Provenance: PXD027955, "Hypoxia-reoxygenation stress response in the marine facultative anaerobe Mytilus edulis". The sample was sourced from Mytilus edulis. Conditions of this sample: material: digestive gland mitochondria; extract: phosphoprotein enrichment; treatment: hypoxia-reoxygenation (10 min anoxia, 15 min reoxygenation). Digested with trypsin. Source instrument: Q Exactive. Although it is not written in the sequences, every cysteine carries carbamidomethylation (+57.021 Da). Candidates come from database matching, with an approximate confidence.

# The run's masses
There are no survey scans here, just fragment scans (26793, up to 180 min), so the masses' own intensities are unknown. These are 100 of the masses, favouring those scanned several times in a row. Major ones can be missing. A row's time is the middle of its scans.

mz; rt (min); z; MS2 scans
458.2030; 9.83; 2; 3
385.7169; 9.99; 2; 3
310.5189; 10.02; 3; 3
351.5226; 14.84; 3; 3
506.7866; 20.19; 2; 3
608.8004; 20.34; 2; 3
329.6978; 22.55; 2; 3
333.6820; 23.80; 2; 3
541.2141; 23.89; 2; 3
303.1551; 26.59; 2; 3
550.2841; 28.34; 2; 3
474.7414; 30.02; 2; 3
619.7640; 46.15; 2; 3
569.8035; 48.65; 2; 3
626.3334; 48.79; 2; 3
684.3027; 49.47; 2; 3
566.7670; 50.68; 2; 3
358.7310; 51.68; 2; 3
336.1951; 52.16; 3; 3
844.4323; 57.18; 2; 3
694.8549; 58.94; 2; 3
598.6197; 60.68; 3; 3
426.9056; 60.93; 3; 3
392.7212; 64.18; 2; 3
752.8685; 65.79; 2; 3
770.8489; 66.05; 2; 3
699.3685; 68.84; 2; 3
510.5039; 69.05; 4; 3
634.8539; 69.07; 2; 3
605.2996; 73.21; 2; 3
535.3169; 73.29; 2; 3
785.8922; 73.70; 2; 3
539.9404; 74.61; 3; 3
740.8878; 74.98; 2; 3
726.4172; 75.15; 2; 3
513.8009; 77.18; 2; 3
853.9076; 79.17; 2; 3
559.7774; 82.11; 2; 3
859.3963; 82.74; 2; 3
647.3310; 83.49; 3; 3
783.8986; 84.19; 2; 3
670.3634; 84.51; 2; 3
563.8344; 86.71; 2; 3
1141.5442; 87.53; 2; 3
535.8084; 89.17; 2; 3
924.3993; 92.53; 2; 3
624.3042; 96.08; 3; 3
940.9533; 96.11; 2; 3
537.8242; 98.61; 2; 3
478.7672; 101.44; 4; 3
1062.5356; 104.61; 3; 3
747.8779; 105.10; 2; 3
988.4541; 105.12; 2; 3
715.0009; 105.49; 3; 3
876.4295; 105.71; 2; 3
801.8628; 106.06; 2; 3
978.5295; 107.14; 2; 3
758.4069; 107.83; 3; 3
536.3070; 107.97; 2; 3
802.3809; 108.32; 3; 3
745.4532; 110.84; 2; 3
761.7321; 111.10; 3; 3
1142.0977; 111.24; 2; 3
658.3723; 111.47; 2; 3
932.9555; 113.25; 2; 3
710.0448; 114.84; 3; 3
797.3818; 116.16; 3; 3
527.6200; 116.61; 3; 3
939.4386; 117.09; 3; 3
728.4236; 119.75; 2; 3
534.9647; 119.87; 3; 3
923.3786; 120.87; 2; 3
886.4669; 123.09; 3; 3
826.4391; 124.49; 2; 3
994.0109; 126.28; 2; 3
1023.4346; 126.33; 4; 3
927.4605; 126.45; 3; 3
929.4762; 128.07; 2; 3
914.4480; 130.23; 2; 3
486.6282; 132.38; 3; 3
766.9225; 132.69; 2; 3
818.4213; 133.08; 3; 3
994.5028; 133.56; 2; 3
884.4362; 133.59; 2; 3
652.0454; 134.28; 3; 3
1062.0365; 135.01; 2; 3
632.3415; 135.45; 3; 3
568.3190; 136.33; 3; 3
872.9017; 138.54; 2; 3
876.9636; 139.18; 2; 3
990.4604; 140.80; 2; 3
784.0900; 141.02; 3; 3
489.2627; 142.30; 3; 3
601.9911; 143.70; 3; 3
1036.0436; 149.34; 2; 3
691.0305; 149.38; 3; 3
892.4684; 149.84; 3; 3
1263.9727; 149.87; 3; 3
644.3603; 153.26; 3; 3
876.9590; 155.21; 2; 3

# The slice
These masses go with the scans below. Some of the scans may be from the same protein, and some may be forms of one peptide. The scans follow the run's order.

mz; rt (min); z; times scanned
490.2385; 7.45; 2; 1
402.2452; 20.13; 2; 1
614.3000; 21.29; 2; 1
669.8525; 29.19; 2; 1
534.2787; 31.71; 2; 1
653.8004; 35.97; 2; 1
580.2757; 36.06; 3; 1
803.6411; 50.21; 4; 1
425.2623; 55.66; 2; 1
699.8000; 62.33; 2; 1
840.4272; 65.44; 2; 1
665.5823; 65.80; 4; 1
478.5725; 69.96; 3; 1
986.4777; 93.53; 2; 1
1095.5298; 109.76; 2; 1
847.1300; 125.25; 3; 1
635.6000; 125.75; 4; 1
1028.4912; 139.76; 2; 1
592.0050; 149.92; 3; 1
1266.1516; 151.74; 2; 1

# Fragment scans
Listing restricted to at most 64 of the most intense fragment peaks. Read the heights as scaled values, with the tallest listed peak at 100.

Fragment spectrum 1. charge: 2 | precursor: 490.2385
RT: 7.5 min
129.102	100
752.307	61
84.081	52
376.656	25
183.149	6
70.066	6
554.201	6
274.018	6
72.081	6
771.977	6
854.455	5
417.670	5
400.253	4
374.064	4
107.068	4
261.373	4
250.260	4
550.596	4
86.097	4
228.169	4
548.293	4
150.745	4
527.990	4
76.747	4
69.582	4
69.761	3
Best candidate: KVPTSCCK
ID confidence: 30%
Other contenders: none
Protein: Tetraspanin (MEDL_48237, A0A8S3TWM4), if the peptide is right
Peak annotations: 70.066 Imm-P; 72.081 Imm-V; 84.081 Imm-K-NH3; 129.102 y1-H2O; 228.169 b2; 376.656 y6^2; 417.670 y7-NH3^2; 554.201 y4; 752.307 y6

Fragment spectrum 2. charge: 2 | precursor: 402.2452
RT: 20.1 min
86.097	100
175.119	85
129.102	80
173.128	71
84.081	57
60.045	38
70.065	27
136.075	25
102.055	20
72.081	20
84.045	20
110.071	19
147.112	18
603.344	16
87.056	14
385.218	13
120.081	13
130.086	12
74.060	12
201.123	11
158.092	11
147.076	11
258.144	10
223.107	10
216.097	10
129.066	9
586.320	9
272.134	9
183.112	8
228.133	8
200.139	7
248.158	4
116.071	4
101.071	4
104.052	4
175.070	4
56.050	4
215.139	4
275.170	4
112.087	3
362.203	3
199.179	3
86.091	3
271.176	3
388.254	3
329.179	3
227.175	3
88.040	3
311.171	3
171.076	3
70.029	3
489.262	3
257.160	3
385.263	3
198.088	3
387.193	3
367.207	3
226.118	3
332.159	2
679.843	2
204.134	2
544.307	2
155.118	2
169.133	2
Best candidate: none found

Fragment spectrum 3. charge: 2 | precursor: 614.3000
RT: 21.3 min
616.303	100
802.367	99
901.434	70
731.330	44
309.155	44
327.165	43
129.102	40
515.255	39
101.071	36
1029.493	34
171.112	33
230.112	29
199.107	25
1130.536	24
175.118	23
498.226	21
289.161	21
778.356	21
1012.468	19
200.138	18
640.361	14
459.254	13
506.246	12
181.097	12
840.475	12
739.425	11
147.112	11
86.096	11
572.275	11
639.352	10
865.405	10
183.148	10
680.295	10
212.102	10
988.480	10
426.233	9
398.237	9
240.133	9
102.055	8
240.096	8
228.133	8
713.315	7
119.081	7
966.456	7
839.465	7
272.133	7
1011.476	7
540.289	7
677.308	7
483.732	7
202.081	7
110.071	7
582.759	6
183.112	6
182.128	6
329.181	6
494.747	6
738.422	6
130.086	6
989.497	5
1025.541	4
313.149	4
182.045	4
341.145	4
Best candidate: PTQVADTPENR
ID confidence: 99%
Other contenders: none
Protein: LIM and SH3 domain protein Lasp,LIM zinc-binding domain-containing Nebulette,LIM and SH3 domain protein 1 (MEDL_34503, A0A8S3SQT2)
Peak annotations: 101.071 Imm-Q; 102.055 Imm-E; 171.112 a2; 175.118 y1; 181.097 b2-H2O; 199.107 b2; 200.138 QV-CO internal; 212.102 TQ-H2O internal; 228.133 QV internal; 230.112 TQ internal; 272.133 y2-NH3; 289.161 y2; 309.155 b3-H2O; 327.165 b3; 329.181 TQV internal; 341.145 PEN internal; 398.237 a4; 426.233 b4; 498.226 y4-NH3; 506.246 y9-H2O^2; 515.255 y4; 616.303 y5; 713.315 y6-H2O; 731.330 y6; 802.367 y7; 901.434 y8; 1011.476 y9-H2O; 1012.468 y9-NH3; 1029.493 y9; 1130.536 y10

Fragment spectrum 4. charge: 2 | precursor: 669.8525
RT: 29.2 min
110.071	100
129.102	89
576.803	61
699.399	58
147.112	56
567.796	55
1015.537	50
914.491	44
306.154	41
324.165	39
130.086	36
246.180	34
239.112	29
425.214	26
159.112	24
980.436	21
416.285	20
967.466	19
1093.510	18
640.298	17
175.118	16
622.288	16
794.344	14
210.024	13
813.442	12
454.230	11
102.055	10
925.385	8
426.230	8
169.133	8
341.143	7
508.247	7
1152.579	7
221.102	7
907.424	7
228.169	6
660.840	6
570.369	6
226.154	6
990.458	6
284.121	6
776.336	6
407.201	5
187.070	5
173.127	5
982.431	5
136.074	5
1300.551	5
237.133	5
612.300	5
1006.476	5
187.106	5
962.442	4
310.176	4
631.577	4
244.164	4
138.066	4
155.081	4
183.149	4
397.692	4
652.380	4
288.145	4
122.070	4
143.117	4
Best candidate: SVHTTNPGEGIVK
ID confidence: 99%
Other contenders: none
Protein: UspA domain-containing protein (MEDL_14601, A0A8S3QVS7)
Peak annotations: 102.055 Imm-E; 110.071 Imm-H; 129.102 y1-H2O; 130.086 y1-NH3; 147.112 y1; 155.081 PG internal; 159.112 a2; 187.070 GE internal; 187.106 b2; 221.102 HT-H2O internal; 228.169 y2-H2O; 237.133 VH internal; 239.112 HT internal; 246.180 y2; 284.121 PGE internal; 306.154 b3-H2O; 324.165 b3; 341.143 PGEG internal; 397.692 b8^2; 407.201 b4-H2O; 416.285 y4; 425.214 b4; 454.230 PGEGI internal; 508.247 b5-H2O; 567.796 y11-H2O^2; 576.803 y11^2; 622.288 b6-H2O; 640.298 b6; 660.840 precursor-H2O^2; 699.399 y7; 813.442 y8; 914.491 y9; 980.436 b10; 1015.537 y10; 1093.510 b11; 1152.579 y11

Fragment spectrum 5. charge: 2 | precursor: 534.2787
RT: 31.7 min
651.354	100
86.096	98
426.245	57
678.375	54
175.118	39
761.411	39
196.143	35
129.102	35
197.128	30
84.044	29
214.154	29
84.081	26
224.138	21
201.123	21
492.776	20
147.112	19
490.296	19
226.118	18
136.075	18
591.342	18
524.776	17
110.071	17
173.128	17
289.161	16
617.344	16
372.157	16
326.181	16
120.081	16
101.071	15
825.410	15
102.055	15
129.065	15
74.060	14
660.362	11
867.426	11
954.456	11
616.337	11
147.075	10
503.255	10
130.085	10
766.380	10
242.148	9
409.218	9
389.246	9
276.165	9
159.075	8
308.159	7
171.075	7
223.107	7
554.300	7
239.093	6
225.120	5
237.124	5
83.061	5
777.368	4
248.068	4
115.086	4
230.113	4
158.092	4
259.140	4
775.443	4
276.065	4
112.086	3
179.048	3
Best candidate: ISTDPQPPGR
ID confidence: 99%
Other contenders: none
Protein: SEC22 (MEDL_54080, A0A8S3UHH1)
Peak annotations: 74.060 Imm-T; 84.044 Imm-Q-NH3; 86.096 Imm-L/I; 101.071 Imm-Q; 112.086 Imm-R-NH3; 158.092 y1-NH3; 173.128 a2; 175.118 y1; 201.123 b2; 326.181 y6^2; 409.218 y4-NH3; 426.245 y4; 554.300 y5; 651.354 y6; 766.380 y7; 867.426 y8; 954.456 y9

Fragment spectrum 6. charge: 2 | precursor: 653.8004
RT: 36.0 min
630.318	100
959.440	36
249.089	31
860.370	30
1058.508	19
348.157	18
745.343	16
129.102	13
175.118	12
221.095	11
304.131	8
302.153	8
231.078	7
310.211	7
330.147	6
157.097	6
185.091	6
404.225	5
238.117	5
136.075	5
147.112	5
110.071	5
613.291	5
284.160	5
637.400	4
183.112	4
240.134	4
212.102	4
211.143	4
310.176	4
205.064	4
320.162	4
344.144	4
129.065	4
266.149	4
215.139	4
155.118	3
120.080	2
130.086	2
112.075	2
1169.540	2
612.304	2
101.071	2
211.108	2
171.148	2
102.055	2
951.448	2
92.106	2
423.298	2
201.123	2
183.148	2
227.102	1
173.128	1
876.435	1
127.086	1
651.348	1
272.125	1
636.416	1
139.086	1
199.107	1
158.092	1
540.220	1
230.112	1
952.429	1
Best candidate: M(+15.99)TVVDDPETQR
ID confidence: 99%
Other contenders: none
Protein: LIM and SH3 domain protein Lasp,LIM zinc-binding domain-containing Nebulette,LIM and SH3 domain protein 1 (MEDL_34503, A0A8S3SQT2)
Peak annotations: 101.071 Imm-Q; 102.055 Imm-E; 158.092 y1-NH3; 173.128 TV-CO internal; 175.118 y1; 183.112 TV-H2O internal; 185.091 b2-CH4SO; 199.107 PE-CO internal; 201.123 TV internal; 212.102 TQ-H2O internal; 221.095 a2; 227.102 PE internal; 230.112 TQ internal; 231.078 b2-H2O; 249.089 b2; 284.160 b3-CH4SO; 320.162 a3; 330.147 b3-H2O; 348.157 b3; 404.225 y3; 612.304 y5-H2O; 613.291 y5-NH3; 630.318 y5; 745.343 y6; 860.370 y7; 959.440 y8; 1058.508 y9

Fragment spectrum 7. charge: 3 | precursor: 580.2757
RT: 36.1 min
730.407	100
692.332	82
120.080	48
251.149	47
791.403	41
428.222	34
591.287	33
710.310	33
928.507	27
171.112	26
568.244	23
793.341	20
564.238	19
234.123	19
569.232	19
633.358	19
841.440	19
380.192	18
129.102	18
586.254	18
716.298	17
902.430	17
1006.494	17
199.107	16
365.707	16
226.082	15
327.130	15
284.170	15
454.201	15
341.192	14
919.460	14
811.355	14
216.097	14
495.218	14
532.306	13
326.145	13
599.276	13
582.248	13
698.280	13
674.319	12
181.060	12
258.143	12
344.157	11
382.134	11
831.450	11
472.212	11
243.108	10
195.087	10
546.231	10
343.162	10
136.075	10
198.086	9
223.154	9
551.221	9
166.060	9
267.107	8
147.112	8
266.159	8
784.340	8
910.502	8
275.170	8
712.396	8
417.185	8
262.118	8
Best candidate: QNTQNFSQVTYSGHK
ID confidence: 99%
Other contenders: none
Protein: LIM and SH3 domain protein Lasp,LIM zinc-binding domain-containing Nebulette,LIM and SH3 domain protein 1 (MEDL_34503, A0A8S3SQT2)
Peak annotations: 120.080 Imm-F; 129.102 y1-H2O; 136.075 Imm-Y; 147.112 y1; 195.087 GH internal; 198.086 NT-H2O internal; 216.097 NT internal; 226.082 b2-NH3; 234.123 NF-CO internal; 243.108 b2; 262.118 NF internal; 266.159 y2-H2O; 284.170 y2; 326.145 b3-H2O; 327.130 b3-NH3; 341.192 y3; 344.157 b3; 428.222 y4; 454.201 b4-H2O; 472.212 b4; 568.244 b5-H2O; 569.232 b5-NH3; 586.254 b5; 591.287 y5; 674.319 y6-H2O; 692.332 y6; 716.298 b6-NH3; 791.403 y7; 902.430 y8-NH3; 919.460 y8; 1006.494 y9
Probably co-isolated: LHEDSQTPTPTGSLQK, charge 3, m/z 580.29; its peaks: 251.149 b2; 275.170 y2; 380.192 b3; 495.218 b4; 532.306 y5; 582.248 b5; 633.358 y6; 710.310 b6; 730.407 y7; 811.355 b7; 831.450 y8; 928.507 y9

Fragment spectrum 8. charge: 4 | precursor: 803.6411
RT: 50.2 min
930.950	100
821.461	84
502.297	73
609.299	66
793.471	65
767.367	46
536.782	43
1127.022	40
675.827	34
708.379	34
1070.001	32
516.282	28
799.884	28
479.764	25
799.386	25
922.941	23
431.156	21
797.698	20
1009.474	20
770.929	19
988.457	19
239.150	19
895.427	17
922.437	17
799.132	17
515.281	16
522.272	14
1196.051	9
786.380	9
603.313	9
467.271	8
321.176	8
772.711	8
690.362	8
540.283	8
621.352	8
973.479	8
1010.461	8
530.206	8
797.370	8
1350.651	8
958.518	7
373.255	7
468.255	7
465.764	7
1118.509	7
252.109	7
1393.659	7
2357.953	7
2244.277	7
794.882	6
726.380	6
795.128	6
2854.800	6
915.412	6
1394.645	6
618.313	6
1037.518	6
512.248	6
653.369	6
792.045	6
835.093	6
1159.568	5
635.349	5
Best candidate: VRPNPGSIHNYDPVRDQQQNQGTPYSSR selected as M+1
ID confidence: 99%
Other contenders: none
Protein: LIM and SH3 domain protein Lasp,LIM zinc-binding domain-containing Nebulette,LIM and SH3 domain protein 1 (MEDL_34503, A0A8S3SQT2)
Peak annotations: 239.150 b2-NH3; 252.109 HN internal; 467.271 b4; 468.255 DPVR internal; 479.764 b9^2; 512.248 y4; 536.782 b10^2; 609.299 y5; 618.313 b11^2; 621.352 b6; 675.827 b12^2; 690.362 b7-H2O; 708.379 b7; 767.367 y7; 772.711 b20^3; 793.471 a8; 797.370 y20^3; 797.698 y20^3 isotope; 799.132 precursor-NH3^4; 799.386 precursor-NH3^4 isotope; 821.461 b8; 895.427 y8; 922.437 y16-NH3^2; 922.941 y16-NH3^2 isotope; 930.950 y16^2; 958.518 b9; 973.479 b17^2; 988.457 y17^2; 1009.474 y9; 1037.518 b18^2; 1070.001 y18^2; 1118.509 y19-NH3^2; 1127.022 y19^2; 1350.651 b12; 1393.659 y12

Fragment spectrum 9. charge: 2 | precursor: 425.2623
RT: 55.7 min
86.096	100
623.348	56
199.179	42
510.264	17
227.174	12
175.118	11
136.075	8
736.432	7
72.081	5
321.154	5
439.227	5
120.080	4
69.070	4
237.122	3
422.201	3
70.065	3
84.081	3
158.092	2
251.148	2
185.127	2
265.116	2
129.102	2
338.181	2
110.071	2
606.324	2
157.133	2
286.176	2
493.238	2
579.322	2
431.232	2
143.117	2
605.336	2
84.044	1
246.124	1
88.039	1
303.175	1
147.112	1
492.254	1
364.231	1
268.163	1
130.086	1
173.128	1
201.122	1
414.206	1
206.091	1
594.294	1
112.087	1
Best candidate: IILATYR
ID confidence: 99%
Other contenders: none
Protein: V-type proton ATPase subunit H (MEDL_20398, A0A8S3RBV9)
Peak annotations: 86.096 Imm-L/I; 112.087 Imm-R-NH3; 136.075 Imm-Y; 157.133 LA-CO internal; 158.092 y1-NH3; 175.118 y1; 185.127 LA internal; 199.179 a2; 227.174 b2; 237.122 TY-CO internal; 265.116 TY internal; 268.163 LAT-H2O internal; 286.176 LAT internal; 303.175 y5-H2O^2; 321.154 y2-NH3; 338.181 y2; 422.201 y3-NH3; 439.227 y3; 492.254 y4-H2O; 493.238 y4-NH3; 510.264 y4; 605.336 y5-H2O; 606.324 y5-NH3; 623.348 y5; 736.432 y6

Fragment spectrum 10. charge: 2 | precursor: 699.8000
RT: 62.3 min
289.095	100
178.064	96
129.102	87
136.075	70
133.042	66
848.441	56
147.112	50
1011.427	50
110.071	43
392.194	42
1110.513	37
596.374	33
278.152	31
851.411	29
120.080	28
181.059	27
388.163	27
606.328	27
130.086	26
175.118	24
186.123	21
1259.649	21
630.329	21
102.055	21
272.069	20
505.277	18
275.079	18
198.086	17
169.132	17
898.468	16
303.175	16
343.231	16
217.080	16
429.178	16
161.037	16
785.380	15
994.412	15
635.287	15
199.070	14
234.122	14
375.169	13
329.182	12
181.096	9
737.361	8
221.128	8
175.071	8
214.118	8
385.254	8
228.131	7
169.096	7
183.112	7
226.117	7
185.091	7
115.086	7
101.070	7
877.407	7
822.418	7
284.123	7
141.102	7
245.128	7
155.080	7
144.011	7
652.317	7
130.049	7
Best candidate: CQVCNMTLNMK
ID confidence: 99%
Other contenders: none
Protein: LIM and SH3 domain protein Lasp,LIM zinc-binding domain-containing Nebulette,LIM and SH3 domain protein 1 (MEDL_34503, A0A8S3SQT2)
Peak annotations: 101.070 Imm-Q; 129.102 y1-H2O; 130.086 y1-NH3; 133.042 a1; 147.112 y1; 272.069 b2-NH3; 278.152 y2; 289.095 b2; 329.182 TLN internal; 375.169 y3-NH3; 388.163 b3; 392.194 y3; 505.277 y4; 606.328 y5; 737.361 y6; 851.411 y7; 994.412 y8-NH3; 1011.427 y8; 1110.513 y9

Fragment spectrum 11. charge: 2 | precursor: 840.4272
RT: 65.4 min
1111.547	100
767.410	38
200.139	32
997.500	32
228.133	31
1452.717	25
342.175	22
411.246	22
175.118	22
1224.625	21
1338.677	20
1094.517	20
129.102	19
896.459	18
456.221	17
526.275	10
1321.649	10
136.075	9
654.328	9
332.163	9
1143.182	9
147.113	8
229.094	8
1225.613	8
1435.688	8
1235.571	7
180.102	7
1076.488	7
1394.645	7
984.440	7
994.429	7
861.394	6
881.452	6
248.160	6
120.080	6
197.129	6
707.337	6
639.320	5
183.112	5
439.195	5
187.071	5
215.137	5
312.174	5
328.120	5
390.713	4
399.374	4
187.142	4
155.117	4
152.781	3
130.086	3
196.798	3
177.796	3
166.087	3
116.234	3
Best candidate: NLNNINTELQDVHR
ID confidence: 99%
Other contenders: none
Protein: SEC22 (MEDL_54080, A0A8S3UHH1)
Peak annotations: 175.118 y1; 200.139 a2; 228.133 b2; 229.094 NN internal; 312.174 y2; 342.175 b3; 411.246 y3; 439.195 b4-NH3; 456.221 b4; 526.275 y4; 654.328 y5; 767.410 y6; 896.459 y7; 997.500 y8; 1094.517 y9-NH3; 1111.547 y9; 1224.625 y10; 1321.649 y11-NH3; 1338.677 y11; 1435.688 y12-NH3; 1452.717 y12

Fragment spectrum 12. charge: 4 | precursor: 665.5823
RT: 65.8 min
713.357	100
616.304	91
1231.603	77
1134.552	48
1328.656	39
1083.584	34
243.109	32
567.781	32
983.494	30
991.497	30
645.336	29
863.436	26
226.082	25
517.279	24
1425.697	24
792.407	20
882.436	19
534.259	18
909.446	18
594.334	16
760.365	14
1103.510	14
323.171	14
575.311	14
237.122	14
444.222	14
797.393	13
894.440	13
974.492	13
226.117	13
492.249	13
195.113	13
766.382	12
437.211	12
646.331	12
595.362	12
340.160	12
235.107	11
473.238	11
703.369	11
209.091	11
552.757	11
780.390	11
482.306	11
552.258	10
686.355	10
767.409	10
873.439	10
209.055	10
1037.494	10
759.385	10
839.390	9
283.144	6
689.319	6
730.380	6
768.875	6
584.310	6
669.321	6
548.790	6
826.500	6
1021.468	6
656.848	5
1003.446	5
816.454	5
Best candidate: NQPPPPQQFAQPPPPQEADRFSGK selected as M+1
ID confidence: 98%
Other contenders: none
Protein: LIM and SH3 domain protein Lasp,LIM zinc-binding domain-containing Nebulette,LIM and SH3 domain protein 1 (MEDL_34503, A0A8S3SQT2)
Peak annotations: 195.113 PP internal; 226.082 b2-NH3; 226.117 QP internal; 235.107 FS internal; 237.122 y6^3; 243.109 b2; 323.171 QPP internal; 340.160 b3; 437.211 b4; 444.222 FAQP internal; 517.279 PPPPQ internal; 534.259 b5; 567.781 y10^2; 594.334 y5; 616.304 y11^2; 645.336 PPPPQQ internal; 713.357 y13^2; 759.385 b7; 768.875 y14-NH3^2; 780.390 y7; 909.446 y8; 1037.494 y9; 1134.552 y10; 1231.603 y11; 1328.656 y12; 1425.697 y13

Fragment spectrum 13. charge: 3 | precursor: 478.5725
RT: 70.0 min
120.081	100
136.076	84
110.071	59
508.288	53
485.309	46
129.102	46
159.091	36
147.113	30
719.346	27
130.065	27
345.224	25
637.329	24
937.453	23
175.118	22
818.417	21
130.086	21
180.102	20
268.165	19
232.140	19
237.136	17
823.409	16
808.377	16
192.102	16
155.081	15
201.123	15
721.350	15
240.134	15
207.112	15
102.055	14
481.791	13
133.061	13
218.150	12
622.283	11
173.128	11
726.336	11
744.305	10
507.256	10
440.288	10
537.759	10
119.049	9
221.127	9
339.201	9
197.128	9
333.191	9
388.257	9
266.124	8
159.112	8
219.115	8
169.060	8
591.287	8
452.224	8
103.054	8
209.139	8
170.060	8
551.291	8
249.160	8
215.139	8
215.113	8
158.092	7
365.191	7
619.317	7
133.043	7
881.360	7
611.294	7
Best candidate: LM(+15.99)VHNWEYLGR
ID confidence: 99%
Other contenders: none
Protein: V-type proton ATPase subunit H (MEDL_20398, A0A8S3RBV9)
Peak annotations: 102.055 Imm-E; 110.071 Imm-H; 136.076 Imm-Y; 158.092 y1-NH3; 159.091 Imm-W; 175.118 y1; 197.128 b2-CH4SO; 215.113 y2-NH3; 232.140 y2; 345.224 y3; 508.288 y4; 537.759 y8^2; 611.294 b5; 619.317 y5-H2O; 637.329 y5; 823.409 y6; 937.453 y7

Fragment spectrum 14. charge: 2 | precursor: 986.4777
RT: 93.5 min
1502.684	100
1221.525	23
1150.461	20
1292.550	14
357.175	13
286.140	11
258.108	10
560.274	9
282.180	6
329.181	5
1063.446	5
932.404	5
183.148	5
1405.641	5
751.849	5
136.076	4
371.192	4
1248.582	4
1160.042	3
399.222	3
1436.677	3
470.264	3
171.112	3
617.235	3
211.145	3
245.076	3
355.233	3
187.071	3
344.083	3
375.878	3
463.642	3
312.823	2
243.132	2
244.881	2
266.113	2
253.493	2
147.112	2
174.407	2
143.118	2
Best candidate: VADALPLAASMQEDEQAGR
ID confidence: 99%
Other contenders: none
Protein: SEC22 (MEDL_54080, A0A8S3UHH1)
Peak annotations: 143.118 a2; 171.112 b2; 183.148 LP-CO internal; 187.071 AD internal; 211.145 LP internal; 245.076 ED internal; 258.108 QE internal; 282.180 ALP internal; 286.140 b3; 329.181 a4; 357.175 b4; 371.192 ADAL internal; 470.264 b5; 560.274 y5; 751.849 y14^2; 932.404 y8; 1063.446 y9; 1150.461 y10; 1221.525 y11; 1292.550 y12; 1405.641 y13; 1502.684 y14

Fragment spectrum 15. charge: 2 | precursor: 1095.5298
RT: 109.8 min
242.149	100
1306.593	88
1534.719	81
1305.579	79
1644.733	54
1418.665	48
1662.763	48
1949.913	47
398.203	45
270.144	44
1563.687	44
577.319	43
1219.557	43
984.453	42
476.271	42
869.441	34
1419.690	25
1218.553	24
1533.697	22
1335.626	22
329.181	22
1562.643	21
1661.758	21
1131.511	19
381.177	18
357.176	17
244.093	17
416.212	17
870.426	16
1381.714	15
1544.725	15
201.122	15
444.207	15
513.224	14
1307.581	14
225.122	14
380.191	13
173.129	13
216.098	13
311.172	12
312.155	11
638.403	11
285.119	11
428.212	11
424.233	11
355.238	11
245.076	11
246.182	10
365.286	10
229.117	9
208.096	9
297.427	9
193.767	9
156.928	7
Best candidate: LQSSIQDLSSFDEYTTEVK
ID confidence: 99%
Other contenders: none
Protein: V-type proton ATPase subunit H (MEDL_20398, A0A8S3RBV9)
Peak annotations: 173.129 SI-CO internal; 201.122 SI internal; 216.098 QS internal; 225.122 b2-NH3; 229.117 DL internal; 242.149 b2; 244.093 QD internal; 245.076 DE internal; 246.182 y2; 311.172 b3-H2O; 312.155 b3-NH3; 329.181 b3; 357.176 IQD internal; 398.203 b4-H2O; 416.212 b4; 444.207 SIQD internal; 476.271 y4; 577.319 y5; 984.453 y8; 1131.511 y9; 1218.553 y10; 1305.579 y11; 1306.593 y11 isotope; 1418.665 y12; 1533.697 y13; 1644.733 y14-NH3; 1661.758 y14

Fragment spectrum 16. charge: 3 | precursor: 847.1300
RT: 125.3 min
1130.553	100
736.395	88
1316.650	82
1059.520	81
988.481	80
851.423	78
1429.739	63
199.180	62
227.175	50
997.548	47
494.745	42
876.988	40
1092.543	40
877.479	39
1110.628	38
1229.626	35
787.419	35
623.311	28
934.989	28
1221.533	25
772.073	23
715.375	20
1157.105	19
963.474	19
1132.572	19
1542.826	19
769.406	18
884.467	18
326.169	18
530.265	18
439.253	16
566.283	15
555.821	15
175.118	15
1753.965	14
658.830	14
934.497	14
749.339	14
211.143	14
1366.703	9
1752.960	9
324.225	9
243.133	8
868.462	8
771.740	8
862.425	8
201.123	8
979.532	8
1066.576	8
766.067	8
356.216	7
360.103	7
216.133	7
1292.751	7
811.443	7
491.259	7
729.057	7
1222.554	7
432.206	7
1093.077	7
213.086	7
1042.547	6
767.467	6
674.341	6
Best candidate: LLETSKDPLILSVAAHDLGEYVR
ID confidence: 99%
Other contenders: none
Protein: V-type proton ATPase subunit H (MEDL_20398, A0A8S3RBV9)
Peak annotations: 175.118 y1; 199.180 a2; 201.123 LS internal; 211.143 PL internal; 213.086 DP internal; 216.133 SK internal; 227.175 b2; 243.133 LE internal; 324.225 PLI internal; 326.169 DPL internal; 356.216 b3; 432.206 TSKD internal; 439.253 b4-H2O; 494.745 y8^2; 530.265 y9^2; 555.821 b10^2; 623.311 y5; 658.830 y12^2; 715.375 y13^2; 736.395 y6; 769.406 b7-H2O; 771.740 y21^3; 787.419 b7; 851.423 y7; 868.462 y16-NH3^2; 876.988 y16^2; 884.467 b8; 934.497 y17^2; 979.532 b9-H2O; 988.481 y8; 997.548 b9; 1059.520 y9; 1110.628 b10; 1130.553 y10; 1157.105 y21^2; 1229.626 y11; 1292.751 b12-H2O; 1316.650 y12; 1429.739 y13; 1542.826 y14; 1752.960 y16; 1753.965 y16 isotope
Probably co-isolated: EDDLEETLEETGWK, charge 2, m/z 847.38; its peaks: 360.103 b3; 491.259 y4; 749.339 y6; 862.425 y7; 963.474 y8

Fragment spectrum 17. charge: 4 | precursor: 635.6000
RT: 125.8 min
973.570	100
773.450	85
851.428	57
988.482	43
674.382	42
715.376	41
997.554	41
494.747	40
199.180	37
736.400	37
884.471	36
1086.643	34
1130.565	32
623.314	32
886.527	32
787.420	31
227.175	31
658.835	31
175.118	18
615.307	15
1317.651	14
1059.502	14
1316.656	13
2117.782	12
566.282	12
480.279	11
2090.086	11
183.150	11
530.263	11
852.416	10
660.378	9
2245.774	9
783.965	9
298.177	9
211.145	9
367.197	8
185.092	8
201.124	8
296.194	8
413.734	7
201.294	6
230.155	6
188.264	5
Same neutral mass as scan 16, in a different charge state. Shared peaks include scan 16's y7, y8, y8^2, y9^2, y10, y12, y12^2 and y13^2.
Best candidate: LLETSKDPLILSVAAHDLGEYVR
ID confidence: 99%
Other contenders: none
Protein: V-type proton ATPase subunit H (MEDL_20398, A0A8S3RBV9)
Peak annotations: 175.118 y1; 183.150 PL-CO internal; 199.180 a2; 201.124 LS internal; 211.145 PL internal; 227.175 b2; 494.747 y8^2; 530.263 y9^2; 615.307 y11^2; 623.314 y5; 658.835 y12^2; 715.376 y13^2; 736.400 y6; 787.420 b7; 851.428 y7; 884.471 b8; 988.482 y8; 997.554 b9; 1130.565 y10; 1316.656 y12; 1317.651 y12 isotope

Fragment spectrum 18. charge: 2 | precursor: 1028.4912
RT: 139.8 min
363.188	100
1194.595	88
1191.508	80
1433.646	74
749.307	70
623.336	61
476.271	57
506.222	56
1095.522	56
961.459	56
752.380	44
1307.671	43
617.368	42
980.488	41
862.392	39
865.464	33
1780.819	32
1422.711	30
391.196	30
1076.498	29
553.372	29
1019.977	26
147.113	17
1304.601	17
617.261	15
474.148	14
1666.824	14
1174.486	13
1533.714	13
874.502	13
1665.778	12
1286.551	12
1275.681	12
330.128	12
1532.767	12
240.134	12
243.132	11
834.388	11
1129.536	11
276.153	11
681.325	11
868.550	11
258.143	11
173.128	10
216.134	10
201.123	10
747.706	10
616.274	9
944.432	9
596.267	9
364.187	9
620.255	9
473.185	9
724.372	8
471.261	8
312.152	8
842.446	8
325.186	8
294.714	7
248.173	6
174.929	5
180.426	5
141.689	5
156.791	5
Best candidate: KFDDQDIVDDIEFLSEK
ID confidence: 99%
Other contenders: none
Protein: V-type proton ATPase subunit H (MEDL_20398, A0A8S3RBV9)
Peak annotations: 147.113 y1; 173.128 LS-CO internal; 201.123 LS internal; 243.132 IE internal; 248.173 a2; 258.143 y2-H2O; 276.153 y2; 330.128 VDD internal; 363.188 y3; 391.196 b3; 473.185 DDIE internal; 474.148 DDQD internal; 476.271 y4; 506.222 b4; 596.267 b10^2; 616.274 b5-H2O; 617.261 b5-NH3; 623.336 y5; 749.307 b6; 752.380 y6; 862.392 b7; 865.464 y7; 944.432 b8-NH3; 961.459 b8; 980.488 y8; 1019.977 precursor-NH3^2; 1076.498 b9; 1095.522 y9; 1174.486 b10-NH3; 1191.508 b10; 1194.595 y10; 1304.601 b11; 1307.671 y11; 1422.711 y12; 1433.646 b12; 1533.714 y13-NH3; 1665.778 y14; 1780.819 b15

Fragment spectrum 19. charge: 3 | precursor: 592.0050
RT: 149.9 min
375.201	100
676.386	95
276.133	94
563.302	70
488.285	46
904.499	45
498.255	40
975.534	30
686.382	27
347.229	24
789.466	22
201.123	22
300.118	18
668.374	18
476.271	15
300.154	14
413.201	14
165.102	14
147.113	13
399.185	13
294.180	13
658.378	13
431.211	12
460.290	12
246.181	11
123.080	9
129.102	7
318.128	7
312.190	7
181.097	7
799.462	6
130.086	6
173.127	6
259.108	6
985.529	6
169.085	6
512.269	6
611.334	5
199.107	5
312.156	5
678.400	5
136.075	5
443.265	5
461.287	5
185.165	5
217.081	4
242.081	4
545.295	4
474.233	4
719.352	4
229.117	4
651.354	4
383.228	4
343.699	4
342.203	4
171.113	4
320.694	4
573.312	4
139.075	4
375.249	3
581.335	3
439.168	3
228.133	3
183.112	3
Best candidate: FQVIPTLADILSETVK
ID confidence: 99%
Other contenders: none
Protein: V-type proton ATPase subunit H (MEDL_20398, A0A8S3RBV9)
Peak annotations: 129.102 y1-H2O; 130.086 y1-NH3; 147.113 y1; 171.113 PT-CO internal; 173.127 LS-CO internal; 181.097 PT-H2O internal; 183.112 LS-H2O internal; 199.107 PT internal; 201.123 LS internal; 217.081 SE internal; 228.133 QV internal; 229.117 DI internal; 246.181 y2; 259.108 b2-NH3; 276.133 b2; 294.180 IPT-H2O internal; 300.118 SET-H2O internal; 300.154 LAD internal; 312.190 IPT internal; 318.128 SET internal; 342.203 DIL internal; 347.229 y3; 375.201 b3; 383.228 PTLA internal; 431.211 LSET internal; 460.290 a4; 476.271 y4; 488.285 b4; 498.255 PTLAD internal; 545.295 y5-H2O; 563.302 y5; 611.334 PTLADI internal; 658.378 y6-H2O; 668.374 b6-H2O; 676.386 y6; 686.382 b6; 789.466 y7; 799.462 b7; 904.499 y8; 975.534 y9; 985.529 b9

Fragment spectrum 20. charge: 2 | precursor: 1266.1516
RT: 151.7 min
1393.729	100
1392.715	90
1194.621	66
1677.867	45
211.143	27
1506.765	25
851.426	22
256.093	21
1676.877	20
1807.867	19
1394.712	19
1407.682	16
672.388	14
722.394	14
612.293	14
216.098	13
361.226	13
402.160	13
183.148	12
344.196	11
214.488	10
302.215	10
Best candidate: DSAQPLLEGLNPTPFVEIEFWK selected as M+1
ID confidence: 90%
Other contenders: none
Protein: DNAH (MEDL_20936, A0A8S3REP1)
Peak annotations: 183.148 PL-CO internal; 211.143 PL internal; 256.093 b3-H2O; 344.196 PFV internal; 402.160 b4; 612.293 b6; 722.394 y5; 851.426 y6; 1194.621 y9; 1392.715 y11; 1393.729 y11 isotope; 1506.765 y12; 1676.877 y14; 1677.867 y14 isotope

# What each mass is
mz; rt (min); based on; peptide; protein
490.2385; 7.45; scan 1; KVPTSCCK (only a guess); Tetraspanin (A0A8S3TWM4), if the peptide is right
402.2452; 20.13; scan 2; no label; -
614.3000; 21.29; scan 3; PTQVADTPENR; LIM and SH3 domain protein Lasp,LIM zinc-binding domain-containing Nebulette,LIM and SH3 domain protein 1 (A0A8S3SQT2)
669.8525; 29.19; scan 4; SVHTTNPGEGIVK; UspA domain-containing protein (A0A8S3QVS7)
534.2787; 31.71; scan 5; ISTDPQPPGR; SEC22 (A0A8S3UHH1)
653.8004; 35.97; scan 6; M(+15.99)TVVDDPETQR; LIM and SH3 domain protein Lasp,LIM zinc-binding domain-containing Nebulette,LIM and SH3 domain protein 1 (A0A8S3SQT2)
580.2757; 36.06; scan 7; QNTQNFSQVTYSGHK; LIM and SH3 domain protein Lasp,LIM zinc-binding domain-containing Nebulette,LIM and SH3 domain protein 1 (A0A8S3SQT2)
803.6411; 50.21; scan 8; VRPNPGSIHNYDPVRDQQQNQGTPYSSR selected as M+1; LIM and SH3 domain protein Lasp,LIM zinc-binding domain-containing Nebulette,LIM and SH3 domain protein 1 (A0A8S3SQT2)
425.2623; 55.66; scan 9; IILATYR; V-type proton ATPase subunit H (A0A8S3RBV9)
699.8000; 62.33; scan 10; CQVCNMTLNMK; LIM and SH3 domain protein Lasp,LIM zinc-binding domain-containing Nebulette,LIM and SH3 domain protein 1 (A0A8S3SQT2)
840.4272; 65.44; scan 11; NLNNINTELQDVHR; SEC22 (A0A8S3UHH1)
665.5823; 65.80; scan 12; NQPPPPQQFAQPPPPQEADRFSGK selected as M+1; LIM and SH3 domain protein Lasp,LIM zinc-binding domain-containing Nebulette,LIM and SH3 domain protein 1 (A0A8S3SQT2)
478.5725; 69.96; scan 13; LM(+15.99)VHNWEYLGR; V-type proton ATPase subunit H (A0A8S3RBV9)
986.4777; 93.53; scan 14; VADALPLAASMQEDEQAGR; SEC22 (A0A8S3UHH1)
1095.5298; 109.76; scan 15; LQSSIQDLSSFDEYTTEVK; V-type proton ATPase subunit H (A0A8S3RBV9)
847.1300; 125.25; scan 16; LLETSKDPLILSVAAHDLGEYVR; V-type proton ATPase subunit H (A0A8S3RBV9)
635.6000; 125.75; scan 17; LLETSKDPLILSVAAHDLGEYVR; V-type proton ATPase subunit H (A0A8S3RBV9)
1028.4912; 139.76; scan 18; KFDDQDIVDDIEFLSEK; V-type proton ATPase subunit H (A0A8S3RBV9)
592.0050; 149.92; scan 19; FQVIPTLADILSETVK; V-type proton ATPase subunit H (A0A8S3RBV9)
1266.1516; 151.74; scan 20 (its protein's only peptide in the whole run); DSAQPLLEGLNPTPFVEIEFWK selected as M+1; DNAH (A0A8S3REP1) (rests on one peptide)

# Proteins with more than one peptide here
- Scans 3, 6, 7, 8, 10 and 12: 6 peptides of LIM and SH3 domain protein Lasp,LIM zinc-binding domain-containing Nebulette,LIM and SH3 domain protein 1 (MEDL_34503, A0A8S3SQT2). These scans cover residues 32-42, 62-72, 98-108, 111-125, 207-234 and 286-309 of its 354 residues.
- Scans 5, 11 and 14: 3 peptides of SEC22 (MEDL_54080, A0A8S3UHH1). These scans cover residues 7-25, 41-50 and 133-146 of its 216 residues.
- Scans 9, 13, 15, 16, 17, 18 and 19: 6 peptides of V-type proton ATPase subunit H (MEDL_20398, A0A8S3RBV9). These scans cover residues 239-254, 260-266, 301-336, 373-395 and 435-445 of its 464 residues.